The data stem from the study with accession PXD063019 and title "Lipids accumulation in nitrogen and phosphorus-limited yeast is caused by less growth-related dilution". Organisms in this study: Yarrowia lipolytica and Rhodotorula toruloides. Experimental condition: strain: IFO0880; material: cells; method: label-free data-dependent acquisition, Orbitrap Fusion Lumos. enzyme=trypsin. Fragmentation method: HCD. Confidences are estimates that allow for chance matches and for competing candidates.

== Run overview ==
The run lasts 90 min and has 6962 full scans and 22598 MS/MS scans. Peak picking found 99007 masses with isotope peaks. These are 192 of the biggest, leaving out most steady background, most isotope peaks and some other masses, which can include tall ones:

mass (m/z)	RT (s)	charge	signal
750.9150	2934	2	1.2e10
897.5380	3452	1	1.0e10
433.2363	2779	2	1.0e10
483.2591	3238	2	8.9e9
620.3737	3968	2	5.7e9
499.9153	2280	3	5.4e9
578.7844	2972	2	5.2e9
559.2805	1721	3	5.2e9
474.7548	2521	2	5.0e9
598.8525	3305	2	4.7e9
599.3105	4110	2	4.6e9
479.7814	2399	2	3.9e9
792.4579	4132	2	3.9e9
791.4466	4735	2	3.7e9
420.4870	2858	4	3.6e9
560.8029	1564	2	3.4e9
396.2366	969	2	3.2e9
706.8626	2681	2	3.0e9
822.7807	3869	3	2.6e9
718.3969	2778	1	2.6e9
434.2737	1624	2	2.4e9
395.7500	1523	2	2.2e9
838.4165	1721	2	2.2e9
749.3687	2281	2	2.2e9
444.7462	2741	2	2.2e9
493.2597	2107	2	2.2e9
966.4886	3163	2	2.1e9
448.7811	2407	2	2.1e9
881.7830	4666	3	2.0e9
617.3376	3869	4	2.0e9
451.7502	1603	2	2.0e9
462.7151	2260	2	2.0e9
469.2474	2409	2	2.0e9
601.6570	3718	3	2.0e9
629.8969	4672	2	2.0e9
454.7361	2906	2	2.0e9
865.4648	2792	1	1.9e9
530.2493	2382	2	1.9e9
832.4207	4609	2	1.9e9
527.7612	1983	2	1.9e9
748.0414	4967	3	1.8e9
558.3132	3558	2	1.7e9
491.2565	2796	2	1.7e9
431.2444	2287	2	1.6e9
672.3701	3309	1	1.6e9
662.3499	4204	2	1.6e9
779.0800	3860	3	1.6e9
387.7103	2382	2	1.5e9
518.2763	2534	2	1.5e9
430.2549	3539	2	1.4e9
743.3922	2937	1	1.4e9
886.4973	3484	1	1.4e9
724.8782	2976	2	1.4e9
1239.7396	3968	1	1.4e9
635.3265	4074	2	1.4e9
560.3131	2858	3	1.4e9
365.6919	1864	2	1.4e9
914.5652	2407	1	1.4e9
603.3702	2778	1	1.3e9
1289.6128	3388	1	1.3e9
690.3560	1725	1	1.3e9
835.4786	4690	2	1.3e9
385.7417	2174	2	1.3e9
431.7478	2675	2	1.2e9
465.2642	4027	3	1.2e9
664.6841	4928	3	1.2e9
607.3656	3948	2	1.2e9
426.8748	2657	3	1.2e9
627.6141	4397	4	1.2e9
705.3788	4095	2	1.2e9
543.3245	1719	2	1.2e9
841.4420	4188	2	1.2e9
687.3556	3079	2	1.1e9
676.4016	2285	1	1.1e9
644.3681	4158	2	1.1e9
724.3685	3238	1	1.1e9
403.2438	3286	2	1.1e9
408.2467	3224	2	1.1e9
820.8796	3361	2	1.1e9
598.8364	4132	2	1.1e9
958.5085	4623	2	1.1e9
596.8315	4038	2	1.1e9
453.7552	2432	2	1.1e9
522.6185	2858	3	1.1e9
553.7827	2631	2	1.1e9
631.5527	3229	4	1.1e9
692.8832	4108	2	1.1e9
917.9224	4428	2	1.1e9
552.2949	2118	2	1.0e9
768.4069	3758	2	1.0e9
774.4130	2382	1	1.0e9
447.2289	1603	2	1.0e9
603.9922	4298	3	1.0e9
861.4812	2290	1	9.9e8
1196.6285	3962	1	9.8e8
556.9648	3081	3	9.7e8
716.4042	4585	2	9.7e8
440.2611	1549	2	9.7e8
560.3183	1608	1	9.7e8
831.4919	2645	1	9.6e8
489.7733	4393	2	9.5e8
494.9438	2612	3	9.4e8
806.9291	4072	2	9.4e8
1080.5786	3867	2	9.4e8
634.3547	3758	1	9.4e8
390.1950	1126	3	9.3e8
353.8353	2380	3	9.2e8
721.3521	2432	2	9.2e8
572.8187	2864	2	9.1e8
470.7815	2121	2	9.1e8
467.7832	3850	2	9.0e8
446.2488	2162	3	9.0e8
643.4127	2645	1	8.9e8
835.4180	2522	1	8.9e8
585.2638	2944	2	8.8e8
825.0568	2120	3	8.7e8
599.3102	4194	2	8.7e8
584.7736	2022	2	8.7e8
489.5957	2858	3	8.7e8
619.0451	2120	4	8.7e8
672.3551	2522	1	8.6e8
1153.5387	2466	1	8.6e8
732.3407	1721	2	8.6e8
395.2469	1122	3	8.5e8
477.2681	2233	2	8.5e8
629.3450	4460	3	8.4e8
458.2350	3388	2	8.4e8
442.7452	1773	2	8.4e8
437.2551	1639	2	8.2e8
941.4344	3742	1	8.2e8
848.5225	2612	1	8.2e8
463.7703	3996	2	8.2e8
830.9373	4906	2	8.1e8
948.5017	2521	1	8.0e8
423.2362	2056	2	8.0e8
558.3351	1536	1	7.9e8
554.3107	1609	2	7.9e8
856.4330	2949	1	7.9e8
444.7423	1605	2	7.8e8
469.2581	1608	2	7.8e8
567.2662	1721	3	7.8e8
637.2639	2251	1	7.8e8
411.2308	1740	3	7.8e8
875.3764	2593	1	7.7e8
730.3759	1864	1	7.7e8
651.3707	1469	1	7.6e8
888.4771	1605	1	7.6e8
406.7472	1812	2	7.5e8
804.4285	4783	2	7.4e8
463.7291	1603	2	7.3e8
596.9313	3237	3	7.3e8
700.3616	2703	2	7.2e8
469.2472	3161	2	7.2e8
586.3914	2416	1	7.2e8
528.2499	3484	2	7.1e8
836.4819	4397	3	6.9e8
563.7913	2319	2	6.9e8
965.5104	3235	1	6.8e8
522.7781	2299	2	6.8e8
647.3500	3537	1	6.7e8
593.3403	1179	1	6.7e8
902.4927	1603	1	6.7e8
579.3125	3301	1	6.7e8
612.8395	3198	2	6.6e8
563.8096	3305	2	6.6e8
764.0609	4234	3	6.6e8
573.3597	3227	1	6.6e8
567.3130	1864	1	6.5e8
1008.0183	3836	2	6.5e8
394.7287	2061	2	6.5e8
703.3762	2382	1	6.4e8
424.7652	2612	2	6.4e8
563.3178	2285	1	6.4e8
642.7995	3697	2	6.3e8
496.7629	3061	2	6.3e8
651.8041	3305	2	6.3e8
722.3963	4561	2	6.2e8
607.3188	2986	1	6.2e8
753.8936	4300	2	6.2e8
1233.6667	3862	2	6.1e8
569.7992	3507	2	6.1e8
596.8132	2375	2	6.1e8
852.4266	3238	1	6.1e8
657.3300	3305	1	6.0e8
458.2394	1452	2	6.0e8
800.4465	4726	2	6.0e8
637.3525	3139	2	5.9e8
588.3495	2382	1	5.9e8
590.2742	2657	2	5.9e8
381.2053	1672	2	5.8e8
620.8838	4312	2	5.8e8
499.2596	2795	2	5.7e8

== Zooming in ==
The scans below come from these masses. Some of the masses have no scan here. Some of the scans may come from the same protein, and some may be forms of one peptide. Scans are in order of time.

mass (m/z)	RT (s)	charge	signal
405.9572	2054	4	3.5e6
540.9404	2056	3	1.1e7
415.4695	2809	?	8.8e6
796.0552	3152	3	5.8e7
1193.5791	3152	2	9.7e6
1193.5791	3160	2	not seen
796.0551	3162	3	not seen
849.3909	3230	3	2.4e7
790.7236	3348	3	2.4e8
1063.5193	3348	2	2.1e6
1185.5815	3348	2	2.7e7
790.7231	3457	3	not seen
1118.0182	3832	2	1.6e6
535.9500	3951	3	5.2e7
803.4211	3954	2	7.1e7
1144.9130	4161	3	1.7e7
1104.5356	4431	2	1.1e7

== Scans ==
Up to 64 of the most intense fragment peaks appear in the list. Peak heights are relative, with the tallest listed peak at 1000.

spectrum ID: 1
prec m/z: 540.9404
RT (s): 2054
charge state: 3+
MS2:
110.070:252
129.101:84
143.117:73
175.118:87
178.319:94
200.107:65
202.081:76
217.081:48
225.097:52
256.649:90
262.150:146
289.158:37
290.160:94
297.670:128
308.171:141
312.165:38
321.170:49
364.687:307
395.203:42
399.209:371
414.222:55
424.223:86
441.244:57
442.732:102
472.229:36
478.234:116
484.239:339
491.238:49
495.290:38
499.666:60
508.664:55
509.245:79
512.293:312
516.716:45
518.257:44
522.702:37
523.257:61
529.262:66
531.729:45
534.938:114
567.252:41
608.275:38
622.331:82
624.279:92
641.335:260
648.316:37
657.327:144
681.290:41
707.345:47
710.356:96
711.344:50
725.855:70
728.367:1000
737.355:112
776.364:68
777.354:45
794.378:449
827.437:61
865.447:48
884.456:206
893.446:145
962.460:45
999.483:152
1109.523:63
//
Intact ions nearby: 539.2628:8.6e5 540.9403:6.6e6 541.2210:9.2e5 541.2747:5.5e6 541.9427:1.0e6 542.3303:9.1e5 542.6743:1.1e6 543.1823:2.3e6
Candidates, best first:
#1 GLHSNIN(deam)GVSELHSR	99%
Interpreted peaks:
110.07 → imm H
143.12 → a2
175.12 → y1
200.11 → y3++
202.08 → int. SN
217.08 → int. SE
225.10 → int. HS
256.65 → y4++
262.15 → y2
290.16 → b3-H2O
308.17 → b3
312.17 → y5-H2O++
321.17 → y5++
364.69 → y6++
395.20 → b4
399.21 → y3
414.22 → y7++
442.73 → y8++
484.24 → y13+++
491.24 → b5-H2O
509.25 → b5
512.29 → y4
534.94 → precursor-H2O+++
622.33 → b6
641.34 → y5
648.32 → y12-H2O++
657.33 → y12++
710.36 → y6-H2O
711.34 → y6-NH3
725.86 → y13++
728.37 → y6
737.36 → b7
776.36 → b8-H2O
777.35 → b8-NH3
794.38 → b8
827.44 → y7
865.45 → a9
884.46 → y8
893.45 → b9
962.46 → b10-H2O
999.48 → y9
1109.52 → b11

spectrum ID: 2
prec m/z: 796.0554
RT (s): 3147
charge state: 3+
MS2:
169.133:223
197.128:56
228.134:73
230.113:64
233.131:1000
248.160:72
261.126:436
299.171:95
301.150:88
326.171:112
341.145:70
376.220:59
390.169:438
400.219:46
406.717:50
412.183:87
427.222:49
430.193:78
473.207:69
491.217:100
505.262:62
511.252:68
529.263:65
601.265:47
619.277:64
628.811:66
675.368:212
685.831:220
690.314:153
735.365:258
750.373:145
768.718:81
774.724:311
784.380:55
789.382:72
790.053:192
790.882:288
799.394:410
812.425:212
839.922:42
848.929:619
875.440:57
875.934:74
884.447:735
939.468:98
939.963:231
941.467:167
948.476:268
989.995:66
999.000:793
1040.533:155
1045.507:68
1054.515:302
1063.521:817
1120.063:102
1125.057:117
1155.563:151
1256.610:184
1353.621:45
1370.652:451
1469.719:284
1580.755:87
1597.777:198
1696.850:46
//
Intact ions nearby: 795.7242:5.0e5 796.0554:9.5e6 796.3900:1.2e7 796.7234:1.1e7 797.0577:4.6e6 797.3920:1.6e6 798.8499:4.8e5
Candidates, best first:
#1 M(ox)IETQAVQVNTDVEHGLEQTK	99%
Interpreted peaks:
197.13 → b2-CH4SO
228.13 → int. VQ
230.11 → int. TQ
233.13 → a2
248.16 → y2
261.13 → b2
299.17 → int. QAV
301.15 → int. TQA
326.17 → b3-CH4SO
376.22 → y3
390.17 → b3
400.22 → int. TQAV
406.72 → y7++
430.19 → int. ETQA
473.21 → b4-H2O
491.22 → b4
505.26 → y4
601.27 → b5-H2O
619.28 → b5
628.81 → y11++
675.37 → y6
685.83 → y12++
690.31 → b6
735.37 → y13++
774.72 → precursor-CH4SO+++
789.38 → b7
790.05 → precursor-H2O+++
790.88 → y14-NH3++
799.39 → y14++
812.43 → y7
839.92 → y15-H2O++
848.93 → y15++
875.44 → y16-H2O++
875.93 → y16-NH3++
884.45 → y16++
939.47 → y17-H2O++
939.96 → y17-NH3++
941.47 → y8
948.48 → y17++
990.00 → y18-H2O++
999.00 → y18++
1040.53 → y9
1054.52 → y19-H2O++
1063.52 → y19++
1120.06 → y20++
1155.56 → y10
1256.61 → y11
1353.62 → y12-NH3
1370.65 → y12
1469.72 → y13
1580.76 → y14-NH3
1597.78 → y14
1696.85 → y15

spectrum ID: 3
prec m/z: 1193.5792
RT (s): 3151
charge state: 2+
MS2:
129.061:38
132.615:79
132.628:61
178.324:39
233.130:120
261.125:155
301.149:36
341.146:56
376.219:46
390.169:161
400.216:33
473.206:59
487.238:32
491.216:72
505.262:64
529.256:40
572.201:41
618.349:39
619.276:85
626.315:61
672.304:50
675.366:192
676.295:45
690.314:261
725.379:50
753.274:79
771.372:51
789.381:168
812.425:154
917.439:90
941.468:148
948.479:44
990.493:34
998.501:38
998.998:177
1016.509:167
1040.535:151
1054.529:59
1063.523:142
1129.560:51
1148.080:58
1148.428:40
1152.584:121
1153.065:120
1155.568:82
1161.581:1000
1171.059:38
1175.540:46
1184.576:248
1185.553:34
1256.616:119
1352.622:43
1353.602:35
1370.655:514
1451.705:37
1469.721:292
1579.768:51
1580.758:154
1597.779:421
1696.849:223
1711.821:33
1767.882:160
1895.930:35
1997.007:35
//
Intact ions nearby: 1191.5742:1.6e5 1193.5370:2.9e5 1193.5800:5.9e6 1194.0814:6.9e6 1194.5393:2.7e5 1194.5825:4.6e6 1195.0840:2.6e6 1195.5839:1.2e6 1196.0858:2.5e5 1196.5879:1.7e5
Same neutral mass as scan 2, at another charge and at about the same time. Recurring here: that scan's y11, y12, y13, y14, y15, y17++, y18++ and y19++.
Candidates, best first:
#1 M(ox)IETQAVQVNTDVEHGLEQTK	99%
Interpreted peaks:
233.13 → a2
261.13 → b2
301.15 → int. TQA
376.22 → y3
390.17 → b3
400.22 → int. TQAV
473.21 → b4-H2O
491.22 → b4
505.26 → y4
618.35 → y5
619.28 → b5
626.32 → b6-CH4SO
672.30 → b6-H2O
675.37 → y6
690.31 → b6
725.38 → b7-CH4SO
771.37 → b7-H2O
789.38 → b7
812.43 → y7
917.44 → b8
941.47 → y8
948.48 → y17++
990.49 → y18-NH3++
998.50 → b9-H2O
999.00 → y18++
1016.51 → b9
1040.54 → y9
1063.52 → y19++
1155.57 → y10
1161.58 → precursor-CH4SO++
1184.58 → precursor-H2O++
1256.62 → y11
1370.66 → y12
1451.71 → y13-H2O
1469.72 → y13
1579.77 → y14-H2O
1580.76 → y14-NH3
1597.78 → y14
1696.85 → y15
1767.88 → y16
1895.93 → y17
1997.01 → y18

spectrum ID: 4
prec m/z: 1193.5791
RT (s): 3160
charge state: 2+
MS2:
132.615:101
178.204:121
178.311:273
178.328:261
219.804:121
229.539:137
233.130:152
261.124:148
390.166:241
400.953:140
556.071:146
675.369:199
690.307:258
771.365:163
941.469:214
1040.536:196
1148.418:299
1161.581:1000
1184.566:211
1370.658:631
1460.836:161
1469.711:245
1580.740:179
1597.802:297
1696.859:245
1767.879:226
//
The same precursor as scan 3 and at about the same time. The peaks in common include scan 3's y6, y8, y9, y12, y13, y14, y15 and y16.
Candidates, best first:
#1 M(ox)IETQAVQVNTDVEHGLEQTK	99%
Interpreted peaks:
233.13 → a2
261.12 → b2
390.17 → b3
675.37 → y6
690.31 → b6
771.37 → b7-H2O
941.47 → y8
1040.54 → y9
1161.58 → precursor-CH4SO++
1184.57 → precursor-H2O++
1370.66 → y12
1469.71 → y13
1580.74 → y14-NH3
1597.80 → y14
1696.86 → y15
1767.88 → y16

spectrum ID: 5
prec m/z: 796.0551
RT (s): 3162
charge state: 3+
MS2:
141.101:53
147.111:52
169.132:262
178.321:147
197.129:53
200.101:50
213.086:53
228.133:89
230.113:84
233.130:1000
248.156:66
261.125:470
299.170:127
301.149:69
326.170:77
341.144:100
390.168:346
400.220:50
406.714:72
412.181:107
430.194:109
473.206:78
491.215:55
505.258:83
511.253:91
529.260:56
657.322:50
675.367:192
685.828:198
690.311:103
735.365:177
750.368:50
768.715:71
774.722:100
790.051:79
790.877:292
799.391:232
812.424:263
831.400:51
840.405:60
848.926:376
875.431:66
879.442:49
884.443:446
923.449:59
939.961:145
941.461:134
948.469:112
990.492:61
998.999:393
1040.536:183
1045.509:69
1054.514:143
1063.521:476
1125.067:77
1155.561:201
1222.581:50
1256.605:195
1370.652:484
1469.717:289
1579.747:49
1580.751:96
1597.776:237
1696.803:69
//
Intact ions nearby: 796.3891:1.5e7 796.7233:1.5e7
The same neutral mass as scan 4, at another charge and at about the same time. The peaks in common include scan 4's b3, b6, y6, y8, y9, y12, y13 and y14.
Candidates, best first:
#1 M(ox)IETQAVQVNTDVEHGLEQTK	99%
Interpreted peaks:
147.11 → y1
197.13 → b2-CH4SO
200.10 → int. QA
228.13 → int. VQ
230.11 → int. TQ
233.13 → a2
248.16 → y2
261.13 → b2
299.17 → int. QAV
301.15 → int. TQA
326.17 → b3-CH4SO
390.17 → b3
400.22 → int. TQAV
406.71 → y7++
430.19 → int. ETQA
473.21 → b4-H2O
491.22 → b4
505.26 → y4
675.37 → y6
685.83 → y12++
690.31 → b6
735.37 → y13++
774.72 → precursor-CH4SO+++
790.05 → precursor-H2O+++
790.88 → y14-NH3++
799.39 → y14++
812.42 → y7
840.41 → y15-NH3++
848.93 → y15++
875.43 → y16-H2O++
884.44 → y16++
923.45 → y8-H2O
939.96 → y17-NH3++
941.46 → y8
948.47 → y17++
990.49 → y18-NH3++
999.00 → y18++
1040.54 → y9
1054.51 → y19-H2O++
1063.52 → y19++
1155.56 → y10
1256.61 → y11
1370.65 → y12
1469.72 → y13
1580.75 → y14-NH3
1597.78 → y14

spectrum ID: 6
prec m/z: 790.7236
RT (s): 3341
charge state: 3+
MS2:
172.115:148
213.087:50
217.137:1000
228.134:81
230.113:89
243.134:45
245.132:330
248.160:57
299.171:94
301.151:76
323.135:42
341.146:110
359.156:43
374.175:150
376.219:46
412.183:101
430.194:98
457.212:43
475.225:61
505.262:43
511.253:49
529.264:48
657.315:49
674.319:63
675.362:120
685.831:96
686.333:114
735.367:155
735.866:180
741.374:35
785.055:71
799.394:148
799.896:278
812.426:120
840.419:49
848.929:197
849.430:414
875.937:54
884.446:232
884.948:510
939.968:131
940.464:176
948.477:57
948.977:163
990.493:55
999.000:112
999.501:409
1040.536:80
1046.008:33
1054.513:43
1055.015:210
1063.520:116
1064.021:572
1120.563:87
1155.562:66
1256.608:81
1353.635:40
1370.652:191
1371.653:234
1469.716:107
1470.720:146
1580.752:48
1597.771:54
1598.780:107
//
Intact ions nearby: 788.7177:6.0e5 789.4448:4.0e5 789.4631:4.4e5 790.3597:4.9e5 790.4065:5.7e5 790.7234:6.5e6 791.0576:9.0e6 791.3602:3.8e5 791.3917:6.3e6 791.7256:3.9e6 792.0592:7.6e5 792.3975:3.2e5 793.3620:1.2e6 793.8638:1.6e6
Against scan 5, the neutral mass is about 15.99 Da lighter. The peaks in common include that scan's y13++, y14, y14++, y15++, y16++, y17++, y18++ and y19++. Shifted by that mass: that scan's b2 to 245.13, b3 to 374.18, b4 to 475.23, b6 to 674.32.
Candidates, best first:
#1 MIETQAVQVNTDVEHGLEQTK	99%
Interpreted peaks:
217.14 → a2
228.13 → int. VQ
230.11 → int. TQ
243.13 → int. IE
245.13 → b2
248.16 → y2
299.17 → int. QAV
301.15 → int. TQA
341.15 → int. ETQ-H2O
359.16 → int. ETQ
374.18 → b3
376.22 → y3
430.19 → int. ETQA
457.21 → b4-H2O
475.23 → b4
505.26 → y4
674.32 → b6
675.36 → y6
685.83 → y12++
686.33 → y12++ iso1
735.37 → y13++
735.87 → y13++ iso1
785.06 → precursor-NH3+++
799.39 → y14++
799.90 → y14++ iso1
812.43 → y7
840.42 → y15-NH3++
848.93 → y15++
875.94 → y16-NH3++
884.45 → y16++
939.97 → y17-NH3++
940.46 → y17-NH3++ iso1
948.48 → y17++
990.49 → y18-NH3++
999.00 → y18++
1040.54 → y9
1054.51 → y19-H2O++
1055.02 → y19-NH3++
1063.52 → y19++
1155.56 → y10
1256.61 → y11
1353.64 → y12-NH3
1370.65 → y12
1371.65 → y12 iso1
1469.72 → y13
1470.72 → y13 iso1
1580.75 → y14-NH3
1597.77 → y14

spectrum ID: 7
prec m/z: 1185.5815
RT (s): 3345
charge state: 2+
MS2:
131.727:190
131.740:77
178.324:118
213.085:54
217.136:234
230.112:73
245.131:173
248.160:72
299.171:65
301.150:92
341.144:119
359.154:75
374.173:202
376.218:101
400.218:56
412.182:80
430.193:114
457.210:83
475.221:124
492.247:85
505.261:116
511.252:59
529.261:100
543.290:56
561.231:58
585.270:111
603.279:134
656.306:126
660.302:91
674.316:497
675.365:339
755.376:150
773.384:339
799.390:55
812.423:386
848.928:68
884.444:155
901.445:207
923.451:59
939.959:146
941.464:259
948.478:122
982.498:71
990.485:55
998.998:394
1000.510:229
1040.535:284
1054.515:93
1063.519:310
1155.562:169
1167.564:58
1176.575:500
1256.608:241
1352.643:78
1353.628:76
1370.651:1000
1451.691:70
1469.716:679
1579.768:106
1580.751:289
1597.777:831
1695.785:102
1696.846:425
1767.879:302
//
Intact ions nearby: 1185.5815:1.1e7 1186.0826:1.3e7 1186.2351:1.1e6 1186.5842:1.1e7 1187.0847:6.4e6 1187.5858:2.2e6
The same neutral mass as scan 6, at another charge and at about the same time. The peaks in common include that scan's y13, y14, y14++, y15++, y16++, y17++, y18++ and y19++.
Candidates, best first:
#1 MIETQAVQVNTDVEHGLEQTK	99%
Interpreted peaks:
217.14 → a2
230.11 → int. TQ
245.13 → b2
248.16 → y2
299.17 → int. QAV
301.15 → int. TQA
341.14 → int. ETQ-H2O
359.15 → int. ETQ
374.17 → b3
376.22 → y3
400.22 → int. TQAV
430.19 → int. ETQA
457.21 → b4-H2O
475.22 → b4
505.26 → y4
585.27 → b5-H2O
603.28 → b5
656.31 → b6-H2O
674.32 → b6
675.37 → y6
755.38 → b7-H2O
773.38 → b7
799.39 → y14++
812.42 → y7
848.93 → y15++
884.44 → y16++
901.45 → b8
923.45 → y8-H2O
939.96 → y17-NH3++
941.46 → y8
948.48 → y17++
982.50 → b9-H2O
990.49 → y18-NH3++
999.00 → y18++
1000.51 → b9
1040.54 → y9
1054.52 → y19-H2O++
1063.52 → y19++
1155.56 → y10
1176.58 → precursor-H2O++
1256.61 → y11
1352.64 → y12-H2O
1353.63 → y12-NH3
1370.65 → y12
1469.72 → y13
1579.77 → y14-H2O
1580.75 → y14-NH3
1597.78 → y14
1695.79 → b15
1696.85 → y15
1767.88 → y16

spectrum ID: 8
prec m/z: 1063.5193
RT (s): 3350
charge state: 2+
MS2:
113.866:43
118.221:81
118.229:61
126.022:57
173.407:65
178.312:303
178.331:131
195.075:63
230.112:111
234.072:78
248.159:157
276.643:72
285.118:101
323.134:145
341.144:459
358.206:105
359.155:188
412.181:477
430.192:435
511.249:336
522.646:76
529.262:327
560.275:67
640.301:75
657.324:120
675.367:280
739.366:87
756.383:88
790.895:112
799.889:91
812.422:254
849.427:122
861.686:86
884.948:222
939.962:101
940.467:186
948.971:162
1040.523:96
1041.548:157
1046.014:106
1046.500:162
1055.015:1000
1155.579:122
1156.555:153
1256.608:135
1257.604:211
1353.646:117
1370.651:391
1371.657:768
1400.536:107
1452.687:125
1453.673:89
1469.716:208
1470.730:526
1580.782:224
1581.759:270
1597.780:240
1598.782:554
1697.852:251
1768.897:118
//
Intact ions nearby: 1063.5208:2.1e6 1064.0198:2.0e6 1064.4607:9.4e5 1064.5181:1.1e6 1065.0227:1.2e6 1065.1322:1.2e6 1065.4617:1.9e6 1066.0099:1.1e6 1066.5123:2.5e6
Compared with scan 7, this peptide measures about 244.12 Da lighter. The two peak together, so the shorter may have broken off the longer in the ion source. Shared peaks include scan 7's y2, y6, y7, y9, y11, y12, y13 and y14. Shifted by that mass: scan 7's b5 to 359.16 (b3 here), b6 to 430.19 (b4 here), b7 to 529.26 (b5 here), b8 to 657.32 (b6 here), b9 to 756.38 (b7 here).
Candidates, best first:
#1 ETQAVQVNTDVEHGLEQTK	99%
Interpreted peaks:
230.11 → int. TQ
248.16 → y2
341.14 → b3-H2O
358.21 → y3-H2O
359.16 → b3
412.18 → b4-H2O
430.19 → b4
511.25 → b5-H2O
529.26 → b5
640.30 → b6-NH3
657.32 → b6
675.37 → y6
739.37 → b7-NH3
756.38 → b7
812.42 → y7
1040.52 → y9
1055.02 → precursor-NH3++
1256.61 → y11
1370.65 → y12
1452.69 → y13-NH3
1469.72 → y13
1597.78 → y14

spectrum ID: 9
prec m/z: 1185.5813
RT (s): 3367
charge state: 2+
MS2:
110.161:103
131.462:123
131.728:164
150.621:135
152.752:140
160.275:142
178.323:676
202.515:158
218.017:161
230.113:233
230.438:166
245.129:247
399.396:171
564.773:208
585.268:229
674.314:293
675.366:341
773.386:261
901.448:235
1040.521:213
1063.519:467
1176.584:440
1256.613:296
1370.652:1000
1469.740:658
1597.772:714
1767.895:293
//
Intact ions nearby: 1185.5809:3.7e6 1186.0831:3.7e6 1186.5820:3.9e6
The same precursor as scan 7 and at about the same time. Shared peaks include scan 7's y6, y9, y11, y12, y13, y14, y16 and y19++.
Candidates, best first:
#1 MIETQAVQVNTDVEHGLEQTK	90%
Interpreted peaks:
230.11 → int. TQ
245.13 → b2
585.27 → b5-H2O
674.31 → b6
675.37 → y6
773.39 → b7
901.45 → b8
1040.52 → y9
1063.52 → y19++
1176.58 → precursor-H2O++
1256.61 → y11
1370.65 → y12
1469.74 → y13
1597.77 → y14
1767.90 → y16

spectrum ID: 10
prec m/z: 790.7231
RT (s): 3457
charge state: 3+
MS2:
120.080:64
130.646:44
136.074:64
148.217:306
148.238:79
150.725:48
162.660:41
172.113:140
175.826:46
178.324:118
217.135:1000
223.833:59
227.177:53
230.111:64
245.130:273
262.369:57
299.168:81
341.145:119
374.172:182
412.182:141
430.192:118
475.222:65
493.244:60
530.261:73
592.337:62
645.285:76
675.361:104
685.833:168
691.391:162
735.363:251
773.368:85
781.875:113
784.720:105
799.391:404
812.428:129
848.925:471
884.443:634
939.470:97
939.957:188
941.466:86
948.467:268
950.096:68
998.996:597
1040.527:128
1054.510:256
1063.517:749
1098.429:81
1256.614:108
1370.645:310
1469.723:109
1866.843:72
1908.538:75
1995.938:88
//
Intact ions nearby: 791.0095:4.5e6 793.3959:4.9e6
The same neutral mass as scan 9, in a different charge state, but 2 min later. Recurring here: that scan's b2, y6, y9, y11, y12, y13 and y19++.
Candidates, best first:
#1 MIETQAVQVNTDVEHGLEQTK	99%
Interpreted peaks:
217.14 → a2
230.11 → int. TQ
245.13 → b2
299.17 → int. QAV
374.17 → b3
430.19 → int. ETQA
475.22 → b4
675.36 → y6
685.83 → y12++
735.36 → y13++
784.72 → precursor-H2O+++
799.39 → y14++
812.43 → y7
848.93 → y15++
884.44 → y16++
939.47 → y17-H2O++
939.96 → y17-NH3++
941.47 → y8
948.47 → y17++
999.00 → y18++
1040.53 → y9
1054.51 → y19-H2O++
1063.52 → y19++
1256.61 → y11
1370.65 → y12
1469.72 → y13

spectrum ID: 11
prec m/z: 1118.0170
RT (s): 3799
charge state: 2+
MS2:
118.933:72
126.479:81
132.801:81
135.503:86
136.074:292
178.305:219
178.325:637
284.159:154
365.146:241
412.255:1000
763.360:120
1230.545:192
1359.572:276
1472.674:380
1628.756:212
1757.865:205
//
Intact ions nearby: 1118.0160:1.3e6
Candidates, best first:
#1 NSYIEGVIENETEETDPPAK	90%
Interpreted peaks:
136.07 → imm Y
365.15 → b3
412.26 → y4
763.36 → b7
1230.55 → y11
1359.57 → y12
1472.67 → y13
1628.76 → y15

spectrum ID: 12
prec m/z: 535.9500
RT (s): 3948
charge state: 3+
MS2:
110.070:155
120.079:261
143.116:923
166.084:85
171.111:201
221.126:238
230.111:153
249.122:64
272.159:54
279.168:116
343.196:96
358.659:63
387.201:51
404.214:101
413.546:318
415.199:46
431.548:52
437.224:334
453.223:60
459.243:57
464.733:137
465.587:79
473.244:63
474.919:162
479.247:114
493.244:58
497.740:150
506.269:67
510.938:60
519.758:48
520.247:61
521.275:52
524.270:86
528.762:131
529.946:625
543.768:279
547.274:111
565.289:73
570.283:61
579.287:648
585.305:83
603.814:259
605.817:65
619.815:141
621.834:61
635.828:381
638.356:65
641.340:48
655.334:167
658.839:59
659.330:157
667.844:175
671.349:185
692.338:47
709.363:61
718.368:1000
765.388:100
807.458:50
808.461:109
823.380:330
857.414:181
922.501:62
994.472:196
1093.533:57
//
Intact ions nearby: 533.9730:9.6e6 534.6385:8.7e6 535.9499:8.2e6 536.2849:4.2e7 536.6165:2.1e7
Candidates, best first:
#1 GLTQLVHGEPSHALF	99%
Interpreted peaks:
110.07 → imm H
120.08 → imm F
143.12 → a2
166.08 → y1
171.11 → b2
230.11 → int. TQ
272.16 → b3
279.17 → y2
343.20 → int. LTQ
459.24 → b9-H2O++
479.25 → y13+++
497.74 → y9++
506.27 → int. PSHAL
529.95 → precursor-H2O+++
547.27 → y10++
603.81 → y11++
619.82 → b12-H2O++
655.33 → b13-H2O++
658.84 → y12-H2O++
659.33 → y12-NH3++
667.84 → y12++
671.35 → y6
709.36 → y13-H2O++
718.37 → y13++
857.41 → y8
994.47 → y9
1093.53 → y10

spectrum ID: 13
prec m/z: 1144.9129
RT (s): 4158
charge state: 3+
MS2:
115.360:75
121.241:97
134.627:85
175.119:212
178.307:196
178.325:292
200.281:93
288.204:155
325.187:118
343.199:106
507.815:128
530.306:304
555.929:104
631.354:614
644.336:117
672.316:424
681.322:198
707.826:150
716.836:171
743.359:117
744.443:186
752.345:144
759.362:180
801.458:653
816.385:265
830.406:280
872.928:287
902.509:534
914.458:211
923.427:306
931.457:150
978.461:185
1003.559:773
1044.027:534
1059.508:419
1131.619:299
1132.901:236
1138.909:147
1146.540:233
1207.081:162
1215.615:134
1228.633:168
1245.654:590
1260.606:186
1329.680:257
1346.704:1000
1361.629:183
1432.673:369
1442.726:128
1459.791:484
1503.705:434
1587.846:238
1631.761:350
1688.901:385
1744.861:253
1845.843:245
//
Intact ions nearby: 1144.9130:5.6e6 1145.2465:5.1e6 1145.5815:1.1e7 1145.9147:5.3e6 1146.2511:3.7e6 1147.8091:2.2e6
Candidates, best first:
#1 RLASTDDATQSNTAAQLTQLTNQTTGLTNQIR	99%
Interpreted peaks:
175.12 → y1
288.20 → y2
325.19 → int. QLT-H2O
343.20 → int. QLT
530.31 → y4
631.35 → y5
644.34 → b6
672.32 → b13-H2O++
681.32 → b13++
707.83 → b14-H2O++
716.84 → b14++
743.36 → b15-H2O++
744.44 → y6
752.35 → b15++
759.36 → b7
801.46 → y7
816.39 → b16++
830.41 → b8
872.93 → b17++
902.51 → y8
914.46 → b18-H2O++
931.46 → b9
978.46 → b19-H2O++
1003.56 → y9
1044.03 → b20++
1059.51 → b10
1131.62 → y10
1138.91 → precursor-H2O+++
1146.54 → b11
1207.08 → b23-NH3++
1215.62 → b23++
1228.63 → y11-NH3
1245.65 → y11
1260.61 → b12
1329.68 → y12-NH3
1346.70 → y12
1361.63 → b13
1432.67 → b14
1459.79 → y13
1503.71 → b15
1587.85 → y14
1631.76 → b16
1688.90 → y15
1744.86 → b17

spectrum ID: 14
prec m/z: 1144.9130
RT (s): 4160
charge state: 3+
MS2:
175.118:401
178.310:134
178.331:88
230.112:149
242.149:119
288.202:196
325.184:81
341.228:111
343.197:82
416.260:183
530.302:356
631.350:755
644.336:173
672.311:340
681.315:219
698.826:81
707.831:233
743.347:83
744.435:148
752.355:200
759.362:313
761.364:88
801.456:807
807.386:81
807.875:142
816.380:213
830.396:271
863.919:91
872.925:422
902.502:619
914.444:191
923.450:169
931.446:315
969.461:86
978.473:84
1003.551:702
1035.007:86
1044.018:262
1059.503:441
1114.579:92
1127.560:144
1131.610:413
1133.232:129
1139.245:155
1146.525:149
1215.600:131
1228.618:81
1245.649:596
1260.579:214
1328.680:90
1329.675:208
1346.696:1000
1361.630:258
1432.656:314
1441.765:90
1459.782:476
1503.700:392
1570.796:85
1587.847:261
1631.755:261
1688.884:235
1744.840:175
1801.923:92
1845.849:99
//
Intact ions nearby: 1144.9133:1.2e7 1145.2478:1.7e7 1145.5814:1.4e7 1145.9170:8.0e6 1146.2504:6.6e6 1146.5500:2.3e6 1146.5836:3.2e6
The same precursor as scan 13 and at about the same time. Recurring here: that scan's y8, y9, y10, y11, y12, y13, y14 and y15.
Candidates, best first:
#1 RLASTDDATQSNTAAQLTQLTNQTTGLTNQIR	99%
Interpreted peaks:
175.12 → y1
230.11 → int. TQ
242.15 → int. QL
288.20 → y2
325.18 → int. QLT-H2O
341.23 → b3
343.20 → int. QLT
416.26 → y3
530.30 → y4
631.35 → y5
644.34 → b6
672.31 → b13-H2O++
681.32 → b13++
707.83 → b14-H2O++
743.35 → b15-H2O++
744.44 → y6
752.36 → b15++
759.36 → b7
801.46 → y7
807.88 → b16-NH3++
816.38 → b16++
830.40 → b8
863.92 → b17-H2O++
872.93 → b17++
902.50 → y8
914.44 → b18-H2O++
923.45 → b18++
931.45 → b9
978.47 → b19-H2O++
1003.55 → y9
1035.01 → b20-H2O++
1044.02 → b20++
1059.50 → b10
1114.58 → y10-NH3
1131.61 → y10
1139.25 → precursor-NH3+++
1146.53 → b11
1215.60 → b23++
1228.62 → y11-NH3
1245.65 → y11
1260.58 → b12
1328.68 → y12-H2O
1329.68 → y12-NH3
1346.70 → y12
1361.63 → b13
1432.66 → b14
1441.77 → y13-H2O
1459.78 → y13
1503.70 → b15
1587.85 → y14
1631.76 → b16
1688.88 → y15
1744.84 → b17

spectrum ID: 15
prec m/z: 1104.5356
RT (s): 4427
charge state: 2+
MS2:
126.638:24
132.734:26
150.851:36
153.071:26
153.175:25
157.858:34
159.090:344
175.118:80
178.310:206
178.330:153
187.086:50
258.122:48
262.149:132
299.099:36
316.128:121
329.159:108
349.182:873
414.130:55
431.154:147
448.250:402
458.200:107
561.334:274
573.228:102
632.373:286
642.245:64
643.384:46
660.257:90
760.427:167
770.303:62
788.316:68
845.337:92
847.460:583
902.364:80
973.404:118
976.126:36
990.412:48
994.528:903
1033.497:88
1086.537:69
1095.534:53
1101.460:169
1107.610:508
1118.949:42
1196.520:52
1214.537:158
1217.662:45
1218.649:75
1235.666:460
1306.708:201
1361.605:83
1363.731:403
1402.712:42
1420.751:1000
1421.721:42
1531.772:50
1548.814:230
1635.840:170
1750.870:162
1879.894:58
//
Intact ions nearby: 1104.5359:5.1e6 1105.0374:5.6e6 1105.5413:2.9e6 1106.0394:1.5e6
Candidates, best first:
#1 AAWEDSQGGAQIFSQALVSSR	99%
Interpreted peaks:
159.09 → imm W
175.12 → y1
258.12 → int. AW
262.15 → y2
316.13 → int. WE
329.16 → b3
349.18 → y3
431.15 → int. WED
448.25 → y4
458.20 → b4
561.33 → y5
573.23 → b5
632.37 → y6
642.25 → b6-H2O
660.26 → b6
760.43 → y7
770.30 → b7-H2O
788.32 → b7
845.34 → b8
847.46 → y8
902.36 → b9
973.40 → b10
994.53 → y9
1033.50 → y19++
1095.53 → precursor-H2O++
1101.46 → b11
1107.61 → y10
1196.52 → b12-H2O
1214.54 → b12
1217.66 → y11-H2O
1218.65 → y11-NH3
1235.67 → y11
1306.71 → y12
1361.61 → b13
1363.73 → y13
1420.75 → y14
1531.77 → y15-NH3
1548.81 → y15
1635.84 → y16
1750.87 → y17
1879.89 → y18

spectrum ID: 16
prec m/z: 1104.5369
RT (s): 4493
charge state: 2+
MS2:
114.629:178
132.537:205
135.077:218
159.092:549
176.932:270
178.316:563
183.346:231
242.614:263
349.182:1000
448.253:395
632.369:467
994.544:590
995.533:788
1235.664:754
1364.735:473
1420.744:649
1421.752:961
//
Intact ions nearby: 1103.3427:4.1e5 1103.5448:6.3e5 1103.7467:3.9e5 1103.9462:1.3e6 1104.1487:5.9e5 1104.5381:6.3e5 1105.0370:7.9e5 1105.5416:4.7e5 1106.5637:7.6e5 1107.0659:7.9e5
The same precursor as scan 15. The peaks in common include that scan's y3, y4, y6, y9, y11 and y14.
Candidates, best first:
#1 AAWEDSQGGAQIFSQALVSSR	90%
Interpreted peaks:
159.09 → imm W
349.18 → y3
448.25 → y4
632.37 → y6
994.54 → y9
1235.66 → y11
1420.74 → y14
1421.75 → y14 iso1

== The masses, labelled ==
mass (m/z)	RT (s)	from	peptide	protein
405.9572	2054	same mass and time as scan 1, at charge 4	GLHSNIN(deam)GVSELHSR	BY PROTMAP: gi|342320670|gb|EGU12609.1| Proteophosphoglycan ppg4 [Rhodotorula glutinis ATCC 204091] (A0A0K3C8L8)
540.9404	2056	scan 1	GLHSNIN(deam)GVSELHSR	BY PROTMAP: gi|342320670|gb|EGU12609.1| Proteophosphoglycan ppg4 [Rhodotorula glutinis ATCC 204091] (A0A0K3C8L8)
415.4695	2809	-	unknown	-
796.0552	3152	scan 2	M(ox)IETQAVQVNTDVEHGLEQTK	a variant or close relative of BY PROTMAP: gi|342320670|gb|EGU12609.1| Proteophosphoglycan ppg4 [Rhodotorula glutinis ATCC 204091] (A0A0K3C8L8)
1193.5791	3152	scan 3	M(ox)IETQAVQVNTDVEHGLEQTK	a variant or close relative of BY PROTMAP: gi|342320670|gb|EGU12609.1| Proteophosphoglycan ppg4 [Rhodotorula glutinis ATCC 204091] (A0A0K3C8L8)
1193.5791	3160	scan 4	M(ox)IETQAVQVNTDVEHGLEQTK	a variant or close relative of BY PROTMAP: gi|342320670|gb|EGU12609.1| Proteophosphoglycan ppg4 [Rhodotorula glutinis ATCC 204091] (A0A0K3C8L8)
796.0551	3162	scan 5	M(ox)IETQAVQVNTDVEHGLEQTK	a variant or close relative of BY PROTMAP: gi|342320670|gb|EGU12609.1| Proteophosphoglycan ppg4 [Rhodotorula glutinis ATCC 204091] (A0A0K3C8L8)
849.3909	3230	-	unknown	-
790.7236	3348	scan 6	MIETQAVQVNTDVEHGLEQTK	a variant or close relative of BY PROTMAP: gi|342320670|gb|EGU12609.1| Proteophosphoglycan ppg4 [Rhodotorula glutinis ATCC 204091] (A0A0K3C8L8)
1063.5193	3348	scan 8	ETQAVQVNTDVEHGLEQTK	a variant or close relative of BY PROTMAP: gi|342320670|gb|EGU12609.1| Proteophosphoglycan ppg4 [Rhodotorula glutinis ATCC 204091] (A0A0K3C8L8)
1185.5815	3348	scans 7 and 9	MIETQAVQVNTDVEHGLEQTK	a variant or close relative of BY PROTMAP: gi|342320670|gb|EGU12609.1| Proteophosphoglycan ppg4 [Rhodotorula glutinis ATCC 204091] (A0A0K3C8L8)
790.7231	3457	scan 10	MIETQAVQVNTDVEHGLEQTK	a variant or close relative of BY PROTMAP: gi|342320670|gb|EGU12609.1| Proteophosphoglycan ppg4 [Rhodotorula glutinis ATCC 204091] (A0A0K3C8L8)
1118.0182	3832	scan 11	NSYIEGVIENETEETDPPAK	BY PROTMAP: gi|342320670|gb|EGU12609.1| Proteophosphoglycan ppg4 [Rhodotorula glutinis ATCC 204091] (A0A0K3C8L8)
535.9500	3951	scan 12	GLTQLVHGEPSHALF	BY PROTMAP: gi|342320670|gb|EGU12609.1| Proteophosphoglycan ppg4 [Rhodotorula glutinis ATCC 204091] (A0A0K3C8L8)
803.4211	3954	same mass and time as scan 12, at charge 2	GLTQLVHGEPSHALF	BY PROTMAP: gi|342320670|gb|EGU12609.1| Proteophosphoglycan ppg4 [Rhodotorula glutinis ATCC 204091] (A0A0K3C8L8)
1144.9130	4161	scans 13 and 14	RLASTDDATQSNTAAQLTQLTNQTTGLTNQIR	BY PROTMAP: gi|342320670|gb|EGU12609.1| Proteophosphoglycan ppg4 [Rhodotorula glutinis ATCC 204091] (A0A0K3C8L8)
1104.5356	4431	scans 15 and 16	AAWEDSQGGAQIFSQALVSSR	a variant or close relative of BY PROTMAP: gi|342320670|gb|EGU12609.1| Proteophosphoglycan ppg4 [Rhodotorula glutinis ATCC 204091] (A0A0K3C8L8)

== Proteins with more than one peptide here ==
- Scans 1, 2, 3, 4, 5, 6, 7, 8, 9, 10, 11, 12, 13, 14, 15 and 16: 7 peptides of BY PROTMAP: gi|342320670|gb|EGU12609.1| Proteophosphoglycan ppg4 [Rhodotorula glutinis ATCC 204091] (FGENESH: predicted gene_1.681, A0A0K3C8L8) or of its close relatives.